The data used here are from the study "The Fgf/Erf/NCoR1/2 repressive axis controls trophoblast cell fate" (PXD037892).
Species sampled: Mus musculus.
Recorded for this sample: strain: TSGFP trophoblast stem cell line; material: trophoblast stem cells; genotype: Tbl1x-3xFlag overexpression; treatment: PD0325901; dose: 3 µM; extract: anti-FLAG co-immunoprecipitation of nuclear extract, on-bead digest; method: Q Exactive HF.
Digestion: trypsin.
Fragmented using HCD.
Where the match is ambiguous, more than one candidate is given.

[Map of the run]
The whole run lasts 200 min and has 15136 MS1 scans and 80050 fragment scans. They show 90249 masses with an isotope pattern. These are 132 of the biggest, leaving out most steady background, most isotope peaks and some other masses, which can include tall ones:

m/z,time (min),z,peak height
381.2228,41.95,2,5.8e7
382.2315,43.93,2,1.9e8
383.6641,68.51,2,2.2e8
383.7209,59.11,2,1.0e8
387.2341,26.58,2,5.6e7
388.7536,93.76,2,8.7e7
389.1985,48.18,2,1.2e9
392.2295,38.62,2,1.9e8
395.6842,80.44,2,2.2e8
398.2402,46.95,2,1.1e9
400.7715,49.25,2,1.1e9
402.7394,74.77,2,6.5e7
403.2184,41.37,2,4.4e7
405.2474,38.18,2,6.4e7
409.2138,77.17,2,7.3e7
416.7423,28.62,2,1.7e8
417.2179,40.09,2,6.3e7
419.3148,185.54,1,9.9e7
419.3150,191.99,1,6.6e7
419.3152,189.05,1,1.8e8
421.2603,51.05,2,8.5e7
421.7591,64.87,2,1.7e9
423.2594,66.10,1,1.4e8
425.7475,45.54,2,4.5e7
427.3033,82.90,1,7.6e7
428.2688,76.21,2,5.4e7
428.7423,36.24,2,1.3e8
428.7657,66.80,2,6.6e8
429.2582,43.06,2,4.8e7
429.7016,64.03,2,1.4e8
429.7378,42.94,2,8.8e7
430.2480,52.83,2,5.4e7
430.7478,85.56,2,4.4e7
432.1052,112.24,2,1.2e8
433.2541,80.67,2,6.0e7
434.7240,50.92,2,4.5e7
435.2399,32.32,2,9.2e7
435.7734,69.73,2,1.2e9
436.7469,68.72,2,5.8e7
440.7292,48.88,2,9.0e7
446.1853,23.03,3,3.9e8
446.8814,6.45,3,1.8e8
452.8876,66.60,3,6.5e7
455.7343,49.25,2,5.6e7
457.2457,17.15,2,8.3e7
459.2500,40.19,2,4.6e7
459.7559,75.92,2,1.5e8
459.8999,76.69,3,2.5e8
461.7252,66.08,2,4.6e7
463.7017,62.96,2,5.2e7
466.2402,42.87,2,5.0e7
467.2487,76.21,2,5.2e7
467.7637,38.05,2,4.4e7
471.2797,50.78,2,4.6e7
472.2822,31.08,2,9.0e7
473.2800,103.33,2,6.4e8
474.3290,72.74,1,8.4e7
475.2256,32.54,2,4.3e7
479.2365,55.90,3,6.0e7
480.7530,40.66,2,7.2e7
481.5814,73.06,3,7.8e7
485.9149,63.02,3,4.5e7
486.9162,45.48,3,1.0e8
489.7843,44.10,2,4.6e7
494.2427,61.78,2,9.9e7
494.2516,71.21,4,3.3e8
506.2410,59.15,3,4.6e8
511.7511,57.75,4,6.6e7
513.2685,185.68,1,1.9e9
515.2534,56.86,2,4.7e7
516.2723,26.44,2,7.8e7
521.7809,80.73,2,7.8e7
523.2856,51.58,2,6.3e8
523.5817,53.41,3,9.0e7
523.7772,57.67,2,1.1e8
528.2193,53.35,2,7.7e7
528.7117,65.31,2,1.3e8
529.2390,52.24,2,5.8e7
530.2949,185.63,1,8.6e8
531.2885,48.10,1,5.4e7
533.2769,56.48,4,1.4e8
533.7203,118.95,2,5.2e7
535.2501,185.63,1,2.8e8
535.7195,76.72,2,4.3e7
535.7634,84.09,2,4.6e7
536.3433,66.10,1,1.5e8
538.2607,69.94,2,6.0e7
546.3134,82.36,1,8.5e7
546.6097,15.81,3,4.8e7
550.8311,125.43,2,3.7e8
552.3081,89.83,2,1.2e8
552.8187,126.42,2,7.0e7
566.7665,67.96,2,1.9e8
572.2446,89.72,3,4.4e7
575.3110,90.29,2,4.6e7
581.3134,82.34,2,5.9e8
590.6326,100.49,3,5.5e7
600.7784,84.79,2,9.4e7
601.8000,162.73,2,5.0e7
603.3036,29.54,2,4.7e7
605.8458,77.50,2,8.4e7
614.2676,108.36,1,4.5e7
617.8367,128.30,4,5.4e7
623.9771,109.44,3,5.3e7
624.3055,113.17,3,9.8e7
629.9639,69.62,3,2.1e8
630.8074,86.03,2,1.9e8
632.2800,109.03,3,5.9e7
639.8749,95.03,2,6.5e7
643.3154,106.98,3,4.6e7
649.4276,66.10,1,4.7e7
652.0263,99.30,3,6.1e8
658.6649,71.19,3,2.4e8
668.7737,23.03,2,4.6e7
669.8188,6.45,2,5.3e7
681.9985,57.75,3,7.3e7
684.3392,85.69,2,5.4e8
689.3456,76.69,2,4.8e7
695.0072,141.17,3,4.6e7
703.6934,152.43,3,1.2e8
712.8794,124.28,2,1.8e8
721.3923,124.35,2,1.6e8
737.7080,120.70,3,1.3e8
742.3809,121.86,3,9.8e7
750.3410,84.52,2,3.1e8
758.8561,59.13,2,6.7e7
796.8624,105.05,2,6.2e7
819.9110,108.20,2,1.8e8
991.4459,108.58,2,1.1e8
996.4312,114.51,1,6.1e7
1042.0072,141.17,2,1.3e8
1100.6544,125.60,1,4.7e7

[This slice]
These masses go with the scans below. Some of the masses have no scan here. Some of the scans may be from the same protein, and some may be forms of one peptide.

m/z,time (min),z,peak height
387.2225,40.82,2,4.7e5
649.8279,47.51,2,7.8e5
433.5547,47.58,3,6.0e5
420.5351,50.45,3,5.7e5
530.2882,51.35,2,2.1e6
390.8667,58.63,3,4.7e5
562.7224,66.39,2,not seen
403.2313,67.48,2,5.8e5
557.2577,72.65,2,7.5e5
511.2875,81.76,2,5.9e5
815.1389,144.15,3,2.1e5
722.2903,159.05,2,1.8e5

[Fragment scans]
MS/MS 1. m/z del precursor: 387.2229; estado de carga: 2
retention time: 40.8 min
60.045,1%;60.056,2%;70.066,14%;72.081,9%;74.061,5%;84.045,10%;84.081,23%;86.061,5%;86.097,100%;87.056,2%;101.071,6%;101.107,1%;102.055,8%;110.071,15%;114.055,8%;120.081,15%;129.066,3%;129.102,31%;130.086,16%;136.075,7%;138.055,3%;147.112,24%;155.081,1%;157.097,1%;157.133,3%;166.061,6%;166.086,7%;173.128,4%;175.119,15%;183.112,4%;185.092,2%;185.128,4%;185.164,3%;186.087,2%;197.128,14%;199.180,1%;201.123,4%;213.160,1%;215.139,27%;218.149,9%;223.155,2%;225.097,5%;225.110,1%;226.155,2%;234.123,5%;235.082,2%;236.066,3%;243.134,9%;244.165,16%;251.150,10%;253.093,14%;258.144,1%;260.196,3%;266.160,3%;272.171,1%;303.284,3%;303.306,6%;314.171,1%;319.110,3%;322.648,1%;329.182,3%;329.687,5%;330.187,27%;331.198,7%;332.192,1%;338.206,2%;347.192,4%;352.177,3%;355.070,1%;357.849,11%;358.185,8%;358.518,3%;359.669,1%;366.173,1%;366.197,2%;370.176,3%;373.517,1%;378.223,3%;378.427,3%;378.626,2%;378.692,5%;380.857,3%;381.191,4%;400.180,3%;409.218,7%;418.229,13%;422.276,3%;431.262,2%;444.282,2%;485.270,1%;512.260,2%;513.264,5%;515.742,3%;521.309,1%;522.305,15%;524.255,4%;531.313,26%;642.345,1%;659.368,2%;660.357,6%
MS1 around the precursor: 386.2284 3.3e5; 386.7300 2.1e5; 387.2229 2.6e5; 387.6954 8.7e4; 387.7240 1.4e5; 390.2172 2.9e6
Peak labels: {"147.112": "y1 +K", "244.165": "y2 +P", "331.198": "y3 +S", "444.282": "y4 +L", "531.313": "y5 +S", "266.160": "y5^2", "660.357": "y6 +E", "243.134": "b2 +LE", "129.102": "y1-18", "130.086": "y1-17", "226.155": "y2-18", "314.171": "y3-17", "642.345": "y6-18", "215.139": "a2", "60.045": "Imm-S", "70.066": "Imm-P", "84.045": "Imm-E-18", "84.081": "Imm-K-17", "86.097": "Imm-L/I", "101.107": "Imm-K", "102.055": "Imm-E"}
Plausible peptides:
1. LESLSPK, probable
Source protein: Btk-PH-domain binding protein (Mllt1, Q9ERL0)

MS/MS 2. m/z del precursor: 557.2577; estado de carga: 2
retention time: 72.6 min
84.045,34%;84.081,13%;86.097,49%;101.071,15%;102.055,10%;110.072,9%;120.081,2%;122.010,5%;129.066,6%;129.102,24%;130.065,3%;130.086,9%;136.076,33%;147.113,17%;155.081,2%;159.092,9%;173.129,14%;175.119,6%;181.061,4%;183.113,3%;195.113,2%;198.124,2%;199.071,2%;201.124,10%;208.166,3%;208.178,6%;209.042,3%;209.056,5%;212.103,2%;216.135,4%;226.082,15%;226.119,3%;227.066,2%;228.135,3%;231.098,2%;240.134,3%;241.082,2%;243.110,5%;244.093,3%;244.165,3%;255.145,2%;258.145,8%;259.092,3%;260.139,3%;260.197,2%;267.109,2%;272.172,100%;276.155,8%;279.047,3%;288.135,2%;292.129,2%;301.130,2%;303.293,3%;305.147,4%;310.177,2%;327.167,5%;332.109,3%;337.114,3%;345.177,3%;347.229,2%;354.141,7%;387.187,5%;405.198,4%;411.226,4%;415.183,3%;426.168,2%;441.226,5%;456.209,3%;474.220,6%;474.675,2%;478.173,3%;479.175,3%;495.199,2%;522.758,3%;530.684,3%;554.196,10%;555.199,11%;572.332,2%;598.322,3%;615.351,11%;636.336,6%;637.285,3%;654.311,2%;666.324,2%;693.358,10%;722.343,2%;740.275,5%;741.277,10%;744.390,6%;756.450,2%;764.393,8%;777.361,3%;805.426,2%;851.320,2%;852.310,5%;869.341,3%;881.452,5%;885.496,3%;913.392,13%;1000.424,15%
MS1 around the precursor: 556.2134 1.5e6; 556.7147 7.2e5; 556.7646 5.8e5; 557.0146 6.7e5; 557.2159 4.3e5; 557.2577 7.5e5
Peak labels: {"147.113": "y1 +K", "310.177": "y2 +Y", "411.226": "y3 +T", "636.336": "y5 +PQ", "693.358": "y6 +G", "764.393": "y7 +A", "913.392": "y8 +C[Methylthio]", "1000.424": "y9 +S", "201.124": "b2 +IS", "129.102": "y1-18", "130.086": "y1-17", "183.113": "b2-18", "332.109": "b3-18", "173.129": "a2", "226.119": "internal AGP", "327.167": "internal PQT", "84.045": "Imm-Q-17", "84.081": "Imm-K-17", "86.097": "Imm-L/I", "101.071": "Imm-Q", "136.076": "Imm-Y"}
Plausible peptides:
1. ISC[Methylthio]AGPQTYK, confident
Source protein: Zinc finger RNA-binding protein (Zfr, O88532)

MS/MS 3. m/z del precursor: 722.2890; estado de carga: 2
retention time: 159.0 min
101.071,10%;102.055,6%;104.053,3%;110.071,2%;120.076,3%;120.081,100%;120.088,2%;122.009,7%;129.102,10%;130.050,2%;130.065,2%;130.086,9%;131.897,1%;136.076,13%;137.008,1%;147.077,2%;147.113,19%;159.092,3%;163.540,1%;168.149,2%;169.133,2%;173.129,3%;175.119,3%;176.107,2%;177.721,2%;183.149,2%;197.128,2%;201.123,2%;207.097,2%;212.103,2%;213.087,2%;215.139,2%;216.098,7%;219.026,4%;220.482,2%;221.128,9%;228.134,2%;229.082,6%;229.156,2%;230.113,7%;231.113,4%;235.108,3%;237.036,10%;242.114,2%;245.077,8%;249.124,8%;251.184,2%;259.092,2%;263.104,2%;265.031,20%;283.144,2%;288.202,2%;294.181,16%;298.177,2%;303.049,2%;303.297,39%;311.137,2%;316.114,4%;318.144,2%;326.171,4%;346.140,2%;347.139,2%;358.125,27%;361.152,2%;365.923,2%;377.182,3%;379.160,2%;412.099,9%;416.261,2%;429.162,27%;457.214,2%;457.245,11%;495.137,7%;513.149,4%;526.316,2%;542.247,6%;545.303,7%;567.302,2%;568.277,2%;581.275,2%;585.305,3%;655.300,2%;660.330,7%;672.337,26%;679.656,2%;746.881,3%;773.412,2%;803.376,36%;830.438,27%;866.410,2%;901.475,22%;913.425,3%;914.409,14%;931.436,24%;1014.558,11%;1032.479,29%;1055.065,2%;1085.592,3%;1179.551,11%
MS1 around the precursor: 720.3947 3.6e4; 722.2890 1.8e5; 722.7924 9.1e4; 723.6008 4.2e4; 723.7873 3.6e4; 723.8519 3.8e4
Peak labels: {"147.113": "y1 +K", "294.181": "y2 +F", "457.245": "y3 +Y", "585.305": "y4 +Q", "672.337": "y5 +S", "803.376": "y6 +M", "931.436": "y7 +Q", "1032.479": "y8 +T", "1179.551": "y9 +F", "265.031": "b2 +C[Methylthio]D", "412.099": "b3 +F", "513.149": "b4 +T", "129.102": "y1-18", "130.086": "y1-17", "568.277": "y4-17", "913.425": "y7-18", "914.409": "y7-17", "457.214": "y7-18^2", "581.275": "y9-18^2", "495.137": "b4-18", "122.009": "a1", "237.036": "a2", "212.103": "internal TQ-18", "216.098": "internal SQ", "221.128": "internal FT-28", "230.113": "internal TQ", "231.113": "internal FT-18", "235.108": "internal DF-28", "249.124": "internal FT", "263.104": "internal DF", "283.144": "internal YF-28", "311.137": "internal YF", "347.139": "internal QMS", "361.152": "internal TQM", "377.182": "internal FTQ", "379.160": "internal SQY", "101.071": "Imm-Q", "104.053": "Imm-M", "120.081": "Imm-F", "136.076": "Imm-Y"}
Plausible peptides:
1. C[Methylthio]DFTQMSQYFK, confident
Source protein: DNA topoisomerase 1 (Top1, Q04750)

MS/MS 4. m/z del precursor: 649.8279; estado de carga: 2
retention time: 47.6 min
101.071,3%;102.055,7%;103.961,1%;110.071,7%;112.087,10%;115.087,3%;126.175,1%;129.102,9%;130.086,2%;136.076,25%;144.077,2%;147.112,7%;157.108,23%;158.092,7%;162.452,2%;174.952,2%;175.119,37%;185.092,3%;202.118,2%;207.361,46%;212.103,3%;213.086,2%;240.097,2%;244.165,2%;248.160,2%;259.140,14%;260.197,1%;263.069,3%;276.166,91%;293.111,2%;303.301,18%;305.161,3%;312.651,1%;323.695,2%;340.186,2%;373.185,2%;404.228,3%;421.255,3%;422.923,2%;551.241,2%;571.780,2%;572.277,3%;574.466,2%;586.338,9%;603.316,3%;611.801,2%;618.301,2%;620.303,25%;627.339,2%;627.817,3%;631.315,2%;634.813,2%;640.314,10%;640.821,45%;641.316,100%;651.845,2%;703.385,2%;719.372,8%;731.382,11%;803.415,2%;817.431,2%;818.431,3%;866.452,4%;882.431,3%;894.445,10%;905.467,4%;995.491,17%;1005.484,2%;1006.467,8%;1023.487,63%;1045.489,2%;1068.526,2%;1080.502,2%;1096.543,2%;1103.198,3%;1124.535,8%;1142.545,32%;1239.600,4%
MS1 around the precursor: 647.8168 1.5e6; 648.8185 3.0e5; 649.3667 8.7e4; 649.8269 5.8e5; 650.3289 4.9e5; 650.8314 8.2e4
Peak labels: {"175.119": "y1 +R", "276.166": "y2 +T", "882.431": "y7", "1045.489": "y8 +Y", "1142.545": "y9 +P", "571.780": "y9^2", "618.301": "b5", "731.382": "b6 +I", "894.445": "b7 +Y", "1023.487": "b8 +E", "1124.535": "b9 +T", "157.108": "y1-18", "158.092": "y1-17", "259.140": "y2-17", "551.241": "y4-17", "1005.484": "b8-18", "1006.467": "b8-17", "703.385": "a6", "866.452": "a7", "995.491": "a8", "1096.543": "a9", "640.821": "precursor-18^2", "641.316": "precursor-17^2", "293.111": "internal YE", "102.055": "Imm-E", "112.087": "Imm-R-17", "136.076": "Imm-Y", "572.277": "y9^2 13C"}
Plausible peptides:
1. RPYNSIYETR, confident
Source protein: Pre-mRNA-splicing factor SLU7 (Slu7, Q8BHJ9)

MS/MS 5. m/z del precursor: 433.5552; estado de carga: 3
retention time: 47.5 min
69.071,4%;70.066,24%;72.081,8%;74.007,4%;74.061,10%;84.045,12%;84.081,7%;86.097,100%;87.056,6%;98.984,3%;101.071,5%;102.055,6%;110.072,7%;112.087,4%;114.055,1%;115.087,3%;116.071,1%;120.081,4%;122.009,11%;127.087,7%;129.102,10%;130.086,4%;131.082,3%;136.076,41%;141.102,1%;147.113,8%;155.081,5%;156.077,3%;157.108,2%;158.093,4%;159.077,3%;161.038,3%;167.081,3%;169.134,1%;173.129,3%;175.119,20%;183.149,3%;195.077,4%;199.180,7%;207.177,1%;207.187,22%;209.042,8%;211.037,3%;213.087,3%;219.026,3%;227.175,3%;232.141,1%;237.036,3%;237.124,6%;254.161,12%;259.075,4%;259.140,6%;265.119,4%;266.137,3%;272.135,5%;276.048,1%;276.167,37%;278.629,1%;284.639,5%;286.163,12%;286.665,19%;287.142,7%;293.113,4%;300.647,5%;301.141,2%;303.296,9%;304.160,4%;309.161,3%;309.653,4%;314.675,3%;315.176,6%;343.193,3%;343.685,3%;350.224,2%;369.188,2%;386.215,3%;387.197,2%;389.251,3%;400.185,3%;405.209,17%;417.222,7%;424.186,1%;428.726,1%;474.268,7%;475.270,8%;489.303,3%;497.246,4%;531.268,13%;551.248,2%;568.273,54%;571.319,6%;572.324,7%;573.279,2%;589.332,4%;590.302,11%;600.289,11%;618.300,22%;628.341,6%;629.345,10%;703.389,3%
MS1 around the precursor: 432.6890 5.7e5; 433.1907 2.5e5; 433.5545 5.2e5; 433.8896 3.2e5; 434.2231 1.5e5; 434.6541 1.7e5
Same neutral mass as scan 4, in a different charge state and at about the same time. Recurring here: scan 4's b5, y1 and y2.
Peak labels: {"175.119": "y1 +R", "276.167": "y2 +T", "405.209": "y3 +E", "568.273": "y4 +Y", "284.639": "y4^2", "254.161": "b2 +RP", "417.222": "b3 +Y", "531.268": "b4 +N", "266.137": "b4^2", "618.300": "b5 +S", "309.653": "b5^2", "157.108": "y1-18", "158.093": "y1-17", "259.140": "y2-17", "387.197": "y3-18", "551.248": "y4-17", "600.289": "b5-18", "300.647": "b5-18^2", "301.141": "b5-17^2", "590.302": "a5", "265.119": "internal YE-28", "293.113": "internal YE", "70.066": "Imm-P", "74.061": "Imm-T", "84.045": "Imm-E-18", "86.097": "Imm-L/I", "87.056": "Imm-N", "102.055": "Imm-E", "112.087": "Imm-R-17", "136.076": "Imm-Y"}
Plausible peptides:
1. RPYNSIYETR, confident
Source protein: Pre-mRNA-splicing factor SLU7 (Slu7, Q8BHJ9)

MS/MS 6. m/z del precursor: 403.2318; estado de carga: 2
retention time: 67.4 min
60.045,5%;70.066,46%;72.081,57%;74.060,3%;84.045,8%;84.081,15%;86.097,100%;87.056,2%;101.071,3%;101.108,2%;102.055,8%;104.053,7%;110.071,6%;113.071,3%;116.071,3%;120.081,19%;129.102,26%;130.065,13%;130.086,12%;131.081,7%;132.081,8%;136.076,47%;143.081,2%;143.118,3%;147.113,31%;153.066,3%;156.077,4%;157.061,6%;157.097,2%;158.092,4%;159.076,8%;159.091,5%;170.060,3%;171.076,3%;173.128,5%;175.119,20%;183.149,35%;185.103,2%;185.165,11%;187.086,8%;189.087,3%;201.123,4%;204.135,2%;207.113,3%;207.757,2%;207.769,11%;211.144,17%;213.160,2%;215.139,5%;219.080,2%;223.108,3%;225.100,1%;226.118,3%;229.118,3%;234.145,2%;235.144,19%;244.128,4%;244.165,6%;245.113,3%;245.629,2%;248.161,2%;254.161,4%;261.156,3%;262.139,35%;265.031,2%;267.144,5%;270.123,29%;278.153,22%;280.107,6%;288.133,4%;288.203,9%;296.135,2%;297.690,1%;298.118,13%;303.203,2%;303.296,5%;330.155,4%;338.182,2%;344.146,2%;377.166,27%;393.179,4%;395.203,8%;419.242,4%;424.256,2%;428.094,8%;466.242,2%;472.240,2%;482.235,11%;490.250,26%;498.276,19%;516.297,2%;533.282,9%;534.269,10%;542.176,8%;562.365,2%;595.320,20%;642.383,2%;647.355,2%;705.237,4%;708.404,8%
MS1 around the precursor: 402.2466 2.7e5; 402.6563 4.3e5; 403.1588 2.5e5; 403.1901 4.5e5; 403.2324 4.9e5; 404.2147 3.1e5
Peak labels: {"175.119": "y1 +R", "338.182": "y2 +Y", "395.203": "y3 +G", "482.235": "y4 +S", "595.320": "y5 +L", "708.404": "y6 +L", "211.144": "b2 +PL", "158.092": "y1-17", "183.149": "a2", "60.045": "Imm-S", "70.066": "Imm-P", "86.097": "Imm-L/I", "136.076": "Imm-Y"}
Plausible peptides:
1. PLLSGYR, probable
Source protein: Protein SPT2 homolog (Spty2d1, Q68FG3)

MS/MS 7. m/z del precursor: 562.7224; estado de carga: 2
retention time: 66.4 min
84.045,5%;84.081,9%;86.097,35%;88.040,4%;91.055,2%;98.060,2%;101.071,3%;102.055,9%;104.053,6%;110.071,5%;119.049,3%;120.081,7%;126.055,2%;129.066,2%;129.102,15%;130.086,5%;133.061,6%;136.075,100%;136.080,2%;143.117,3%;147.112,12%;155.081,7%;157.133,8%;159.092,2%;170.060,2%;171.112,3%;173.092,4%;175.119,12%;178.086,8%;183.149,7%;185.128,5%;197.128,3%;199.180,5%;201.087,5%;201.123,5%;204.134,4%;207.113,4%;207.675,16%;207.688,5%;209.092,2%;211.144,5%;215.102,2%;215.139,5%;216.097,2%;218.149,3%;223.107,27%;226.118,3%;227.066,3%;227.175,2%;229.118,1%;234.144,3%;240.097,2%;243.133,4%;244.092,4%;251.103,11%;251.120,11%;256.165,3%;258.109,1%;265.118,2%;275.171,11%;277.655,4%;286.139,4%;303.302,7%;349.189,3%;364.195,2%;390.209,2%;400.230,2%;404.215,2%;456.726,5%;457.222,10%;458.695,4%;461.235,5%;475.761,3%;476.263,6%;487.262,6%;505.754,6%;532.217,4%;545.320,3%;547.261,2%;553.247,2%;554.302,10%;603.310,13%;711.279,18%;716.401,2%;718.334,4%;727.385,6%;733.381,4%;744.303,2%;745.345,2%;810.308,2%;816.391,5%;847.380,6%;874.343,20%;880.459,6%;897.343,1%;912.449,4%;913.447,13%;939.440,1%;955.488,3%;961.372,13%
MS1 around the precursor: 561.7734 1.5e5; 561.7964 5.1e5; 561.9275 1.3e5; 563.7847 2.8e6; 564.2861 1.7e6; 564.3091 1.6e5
Peak labels: {"147.112": "y1 +K", "204.134": "y2 +G", "275.171": "y3 +A", "404.215": "y4 +E", "461.235": "y5 +G", "711.279": "y7 +C[Methylthio]T", "874.343": "y8 +Y", "961.372": "y9 +S", "251.103": "b2 +YS", "129.102": "y1-18", "130.086": "y1-17", "223.107": "a2", "240.097": "internal GEA-18", "258.109": "internal GEA", "84.045": "Imm-E-18", "84.081": "Imm-K-17", "102.055": "Imm-E", "136.075": "Imm-Y"}
Plausible peptides:
1. YSYC[Methylthio]TGEAGK, confident
Source protein: Pre-mRNA-splicing factor SLU7 (Slu7, Q8BHJ9)

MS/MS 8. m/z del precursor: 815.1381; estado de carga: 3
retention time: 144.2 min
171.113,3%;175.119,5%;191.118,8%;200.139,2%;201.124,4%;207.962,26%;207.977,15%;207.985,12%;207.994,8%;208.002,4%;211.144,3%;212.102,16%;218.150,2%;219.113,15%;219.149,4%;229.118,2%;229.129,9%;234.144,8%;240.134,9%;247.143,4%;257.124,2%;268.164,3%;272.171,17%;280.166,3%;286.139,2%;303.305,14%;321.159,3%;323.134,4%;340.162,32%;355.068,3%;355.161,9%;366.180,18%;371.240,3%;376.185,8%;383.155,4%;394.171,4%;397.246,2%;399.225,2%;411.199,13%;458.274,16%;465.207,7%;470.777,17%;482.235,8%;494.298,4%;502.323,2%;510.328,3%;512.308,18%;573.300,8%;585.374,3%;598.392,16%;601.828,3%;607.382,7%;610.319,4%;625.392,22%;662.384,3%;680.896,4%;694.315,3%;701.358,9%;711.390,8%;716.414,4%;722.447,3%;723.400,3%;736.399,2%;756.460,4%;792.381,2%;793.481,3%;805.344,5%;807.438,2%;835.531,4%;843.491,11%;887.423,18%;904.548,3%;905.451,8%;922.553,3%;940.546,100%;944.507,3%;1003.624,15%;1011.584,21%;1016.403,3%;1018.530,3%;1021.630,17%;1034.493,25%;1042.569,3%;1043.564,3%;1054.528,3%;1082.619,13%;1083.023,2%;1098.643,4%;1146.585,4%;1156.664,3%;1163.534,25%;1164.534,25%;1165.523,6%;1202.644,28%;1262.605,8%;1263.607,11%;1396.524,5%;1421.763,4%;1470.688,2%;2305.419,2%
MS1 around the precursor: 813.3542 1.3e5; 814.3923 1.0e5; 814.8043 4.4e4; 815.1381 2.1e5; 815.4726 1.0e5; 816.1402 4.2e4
Peak labels: {"218.150": "y2 +AK", "598.392": "y6", "756.460": "y8 +SA", "843.491": "y9 +S", "940.546": "y10 +P", "470.777": "y10^2", "1011.584": "y11 +A", "1082.619": "y12 +A", "1421.763": "y15 +PNQ", "711.390": "y15^2", "211.144": "b2 +LP", "512.308": "b5 +TTV", "625.392": "b6 +L", "722.447": "b7 +P", "835.531": "b8 +I", "922.553": "b9 +S", "1021.630": "b10 +V", "200.139": "y2-18", "201.124": "y2-17", "494.298": "b5-18", "607.382": "b6-18", "904.548": "b9-18", "1003.624": "b10-18", "240.134": "internal AAP", "268.164": "internal APV", "340.162": "internal PNQ", "397.246": "internal PISV", "399.225": "internal PTTV", "411.199": "internal PNQA", "482.235": "internal PNQAA"}
Plausible peptides:
1. LPTTVLPISVPNQAAPSSAPVAIAK selected as M+1, confident
Source protein: YEATS domain-containing protein 2 (Yeats2, Q3TUF7)

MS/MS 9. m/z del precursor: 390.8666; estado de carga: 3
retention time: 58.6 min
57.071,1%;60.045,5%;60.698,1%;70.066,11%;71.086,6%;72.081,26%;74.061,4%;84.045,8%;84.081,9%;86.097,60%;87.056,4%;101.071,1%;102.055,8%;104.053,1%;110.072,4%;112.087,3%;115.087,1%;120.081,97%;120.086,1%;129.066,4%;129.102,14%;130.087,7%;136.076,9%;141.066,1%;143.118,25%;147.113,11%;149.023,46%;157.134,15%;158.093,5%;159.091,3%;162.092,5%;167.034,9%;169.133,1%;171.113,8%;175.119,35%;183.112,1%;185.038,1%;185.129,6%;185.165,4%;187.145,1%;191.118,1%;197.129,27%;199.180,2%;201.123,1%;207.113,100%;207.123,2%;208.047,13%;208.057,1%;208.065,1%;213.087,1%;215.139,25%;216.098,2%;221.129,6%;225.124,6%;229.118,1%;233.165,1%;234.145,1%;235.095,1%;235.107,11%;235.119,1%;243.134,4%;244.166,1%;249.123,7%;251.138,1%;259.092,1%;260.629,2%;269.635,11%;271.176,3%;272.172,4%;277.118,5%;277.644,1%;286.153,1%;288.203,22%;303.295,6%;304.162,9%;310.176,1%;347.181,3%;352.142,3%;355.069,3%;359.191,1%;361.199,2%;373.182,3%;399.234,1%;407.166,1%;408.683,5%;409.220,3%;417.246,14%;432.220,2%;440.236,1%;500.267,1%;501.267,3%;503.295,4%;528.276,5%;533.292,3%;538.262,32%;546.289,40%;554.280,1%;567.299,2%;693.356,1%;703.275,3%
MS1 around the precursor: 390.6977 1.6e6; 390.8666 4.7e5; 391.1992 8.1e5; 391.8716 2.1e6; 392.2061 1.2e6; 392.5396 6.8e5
Peak labels: {"175.119": "y1 +R", "440.236": "y3 +HQ", "554.280": "y4 +N", "277.644": "y4^2", "703.275": "y5 +C[Methylthio]", "352.142": "y5^2", "408.683": "y6^2 +L", "171.113": "b2 +AV", "158.093": "y1-17", "286.153": "y2-17", "143.118": "a2", "72.081": "Imm-V", "84.045": "Imm-Q-17", "86.097": "Imm-L/I", "87.056": "Imm-N", "101.071": "Imm-Q", "110.072": "Imm-H", "112.087": "Imm-R-17"}
Plausible peptides:
1. AVAILC[Methylthio]NHQR, confident
Source protein: DNA topoisomerase 1 (Top1, Q04750)

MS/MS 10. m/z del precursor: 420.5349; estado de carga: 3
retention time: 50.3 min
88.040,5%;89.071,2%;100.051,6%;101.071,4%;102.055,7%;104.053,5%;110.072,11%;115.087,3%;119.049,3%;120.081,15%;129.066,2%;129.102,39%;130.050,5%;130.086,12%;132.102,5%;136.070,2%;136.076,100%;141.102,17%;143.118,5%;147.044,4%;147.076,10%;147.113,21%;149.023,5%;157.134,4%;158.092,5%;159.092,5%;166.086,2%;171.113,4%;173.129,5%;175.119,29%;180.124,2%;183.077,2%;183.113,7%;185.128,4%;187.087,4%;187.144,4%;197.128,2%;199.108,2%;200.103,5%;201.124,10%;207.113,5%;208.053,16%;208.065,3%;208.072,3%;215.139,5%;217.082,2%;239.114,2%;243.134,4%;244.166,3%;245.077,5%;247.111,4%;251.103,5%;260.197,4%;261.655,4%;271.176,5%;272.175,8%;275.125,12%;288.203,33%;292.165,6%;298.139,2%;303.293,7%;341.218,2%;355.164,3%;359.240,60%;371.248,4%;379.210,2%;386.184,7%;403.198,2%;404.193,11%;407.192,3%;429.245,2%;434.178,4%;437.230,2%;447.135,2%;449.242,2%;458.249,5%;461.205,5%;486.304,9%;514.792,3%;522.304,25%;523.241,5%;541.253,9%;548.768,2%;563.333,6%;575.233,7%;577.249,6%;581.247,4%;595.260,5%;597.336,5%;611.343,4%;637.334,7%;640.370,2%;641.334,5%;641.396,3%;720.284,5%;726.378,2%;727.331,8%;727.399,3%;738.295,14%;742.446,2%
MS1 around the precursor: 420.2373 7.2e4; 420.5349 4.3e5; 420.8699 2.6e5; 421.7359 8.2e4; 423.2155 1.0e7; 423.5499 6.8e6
Peak labels: {"175.119": "y1 +R", "288.203": "y2 +L", "359.240": "y3 +A", "180.124": "y3^2", "522.304": "y4 +Y", "261.655": "y4^2", "637.334": "y5 +D", "548.768": "y9^2", "292.165": "b2 +YK", "407.192": "b3 +D", "738.295": "b6 +ESD", "158.092": "y1-17", "271.176": "y2-17", "720.284": "b6-18", "447.135": "internal DESD", "88.040": "Imm-D", "102.055": "Imm-E", "136.076": "Imm-Y"}
Plausible peptides:
1. YKDESDYALR, confident
Source protein: Protein SPT2 homolog (Spty2d1, Q68FG3)

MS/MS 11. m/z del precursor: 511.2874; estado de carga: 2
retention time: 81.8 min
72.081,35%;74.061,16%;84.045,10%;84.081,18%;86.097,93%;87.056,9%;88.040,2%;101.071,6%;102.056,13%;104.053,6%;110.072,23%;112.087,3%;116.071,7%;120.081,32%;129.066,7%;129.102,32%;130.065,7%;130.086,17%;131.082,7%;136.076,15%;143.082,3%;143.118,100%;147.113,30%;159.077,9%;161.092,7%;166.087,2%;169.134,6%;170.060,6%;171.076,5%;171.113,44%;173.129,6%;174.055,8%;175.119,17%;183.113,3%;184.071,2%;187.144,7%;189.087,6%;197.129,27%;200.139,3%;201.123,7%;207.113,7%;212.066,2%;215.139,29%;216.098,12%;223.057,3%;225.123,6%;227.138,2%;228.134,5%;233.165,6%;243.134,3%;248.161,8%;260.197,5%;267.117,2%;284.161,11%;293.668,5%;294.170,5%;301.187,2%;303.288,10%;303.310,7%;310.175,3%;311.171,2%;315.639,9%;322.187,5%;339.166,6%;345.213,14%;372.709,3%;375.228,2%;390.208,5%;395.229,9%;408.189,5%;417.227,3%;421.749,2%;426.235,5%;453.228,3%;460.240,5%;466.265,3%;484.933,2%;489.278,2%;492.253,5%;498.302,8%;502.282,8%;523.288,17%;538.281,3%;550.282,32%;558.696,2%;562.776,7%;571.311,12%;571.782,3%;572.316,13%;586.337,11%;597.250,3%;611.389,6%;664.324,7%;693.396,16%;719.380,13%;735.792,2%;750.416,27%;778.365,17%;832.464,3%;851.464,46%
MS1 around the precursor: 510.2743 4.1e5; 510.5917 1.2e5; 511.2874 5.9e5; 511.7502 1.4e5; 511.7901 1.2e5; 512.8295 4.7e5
Peak labels: {"147.113": "y1 +K", "248.161": "y2 +T", "395.229": "y3 +F", "466.265": "y4 +A", "523.288": "y5 +G", "693.396": "y7 +GL", "750.416": "y8 +G", "851.464": "y9 +T", "426.235": "y9^2", "171.113": "b2 +AV", "129.102": "y1-18", "130.086": "y1-17", "310.175": "y6-17^2", "417.227": "y9-18^2", "311.171": "b4-18", "143.118": "a2", "502.282": "precursor-18^2", "101.071": "internal GA-28", "129.066": "internal GA", "131.082": "internal TG-28", "159.077": "internal TG", "173.129": "internal VT-28", "183.113": "internal VT-18", "201.123": "internal VT", "216.098": "internal TGG", "228.134": "internal GGL", "72.081": "Imm-V", "74.061": "Imm-T", "84.081": "Imm-K-17", "86.097": "Imm-L/I", "120.081": "Imm-F"}
Plausible peptides:
1. AVTGGLGAFTK, confident
Source protein: YEATS domain-containing protein 2 (Yeats2, Q3TUF7)
Likely also present: EINNPMFR (2+, m/z 510.75): y1 175.119, b2 243.134, y2 322.187, y3 453.228, y4 550.282, y5 664.324, y6 778.365

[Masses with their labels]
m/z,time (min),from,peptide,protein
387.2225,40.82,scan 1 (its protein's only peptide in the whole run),LESLSPK,Mllt1 (rests on one peptide)
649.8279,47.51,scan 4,RPYNSIYETR,Slu7
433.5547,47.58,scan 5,RPYNSIYETR,Slu7
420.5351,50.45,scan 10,YKDESDYALR,Spty2d1
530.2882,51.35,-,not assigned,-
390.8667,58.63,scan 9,AVAILC[Methylthio]NHQR,Top1
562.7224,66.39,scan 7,YSYC[Methylthio]TGEAGK,Slu7
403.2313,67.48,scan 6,PLLSGYR,Spty2d1
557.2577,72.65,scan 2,ISC[Methylthio]AGPQTYK,Zfr
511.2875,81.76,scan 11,AVTGGLGAFTK,Yeats2
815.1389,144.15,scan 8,LPTTVLPISVPNQAAPSSAPVAIAK selected as M+1,Yeats2
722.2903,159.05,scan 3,C[Methylthio]DFTQMSQYFK,Top1

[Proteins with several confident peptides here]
- Scans 3 and 9: 2 peptides of DNA topoisomerase 1 (Top1, Q04750). These scans cover residues 302-312 and 627-636 of its 767 residues.
- Scans 4, 5 and 7: 2 peptides of Pre-mRNA-splicing factor SLU7 (Slu7, Q8BHJ9). These scans cover residues 452-461 and 549-558 of its 585 residues.
- Scans 6 and 10: 2 peptides of Protein SPT2 homolog (Spty2d1, Q68FG3). These scans cover residues 560-566 and 627-636 of its 682 residues.
- Scans 8 and 11: 2 peptides of YEATS domain-containing protein 2 (Yeats2, Q3TUF7). These scans cover residues 576-586 and 1069-1093 of its 1407 residues.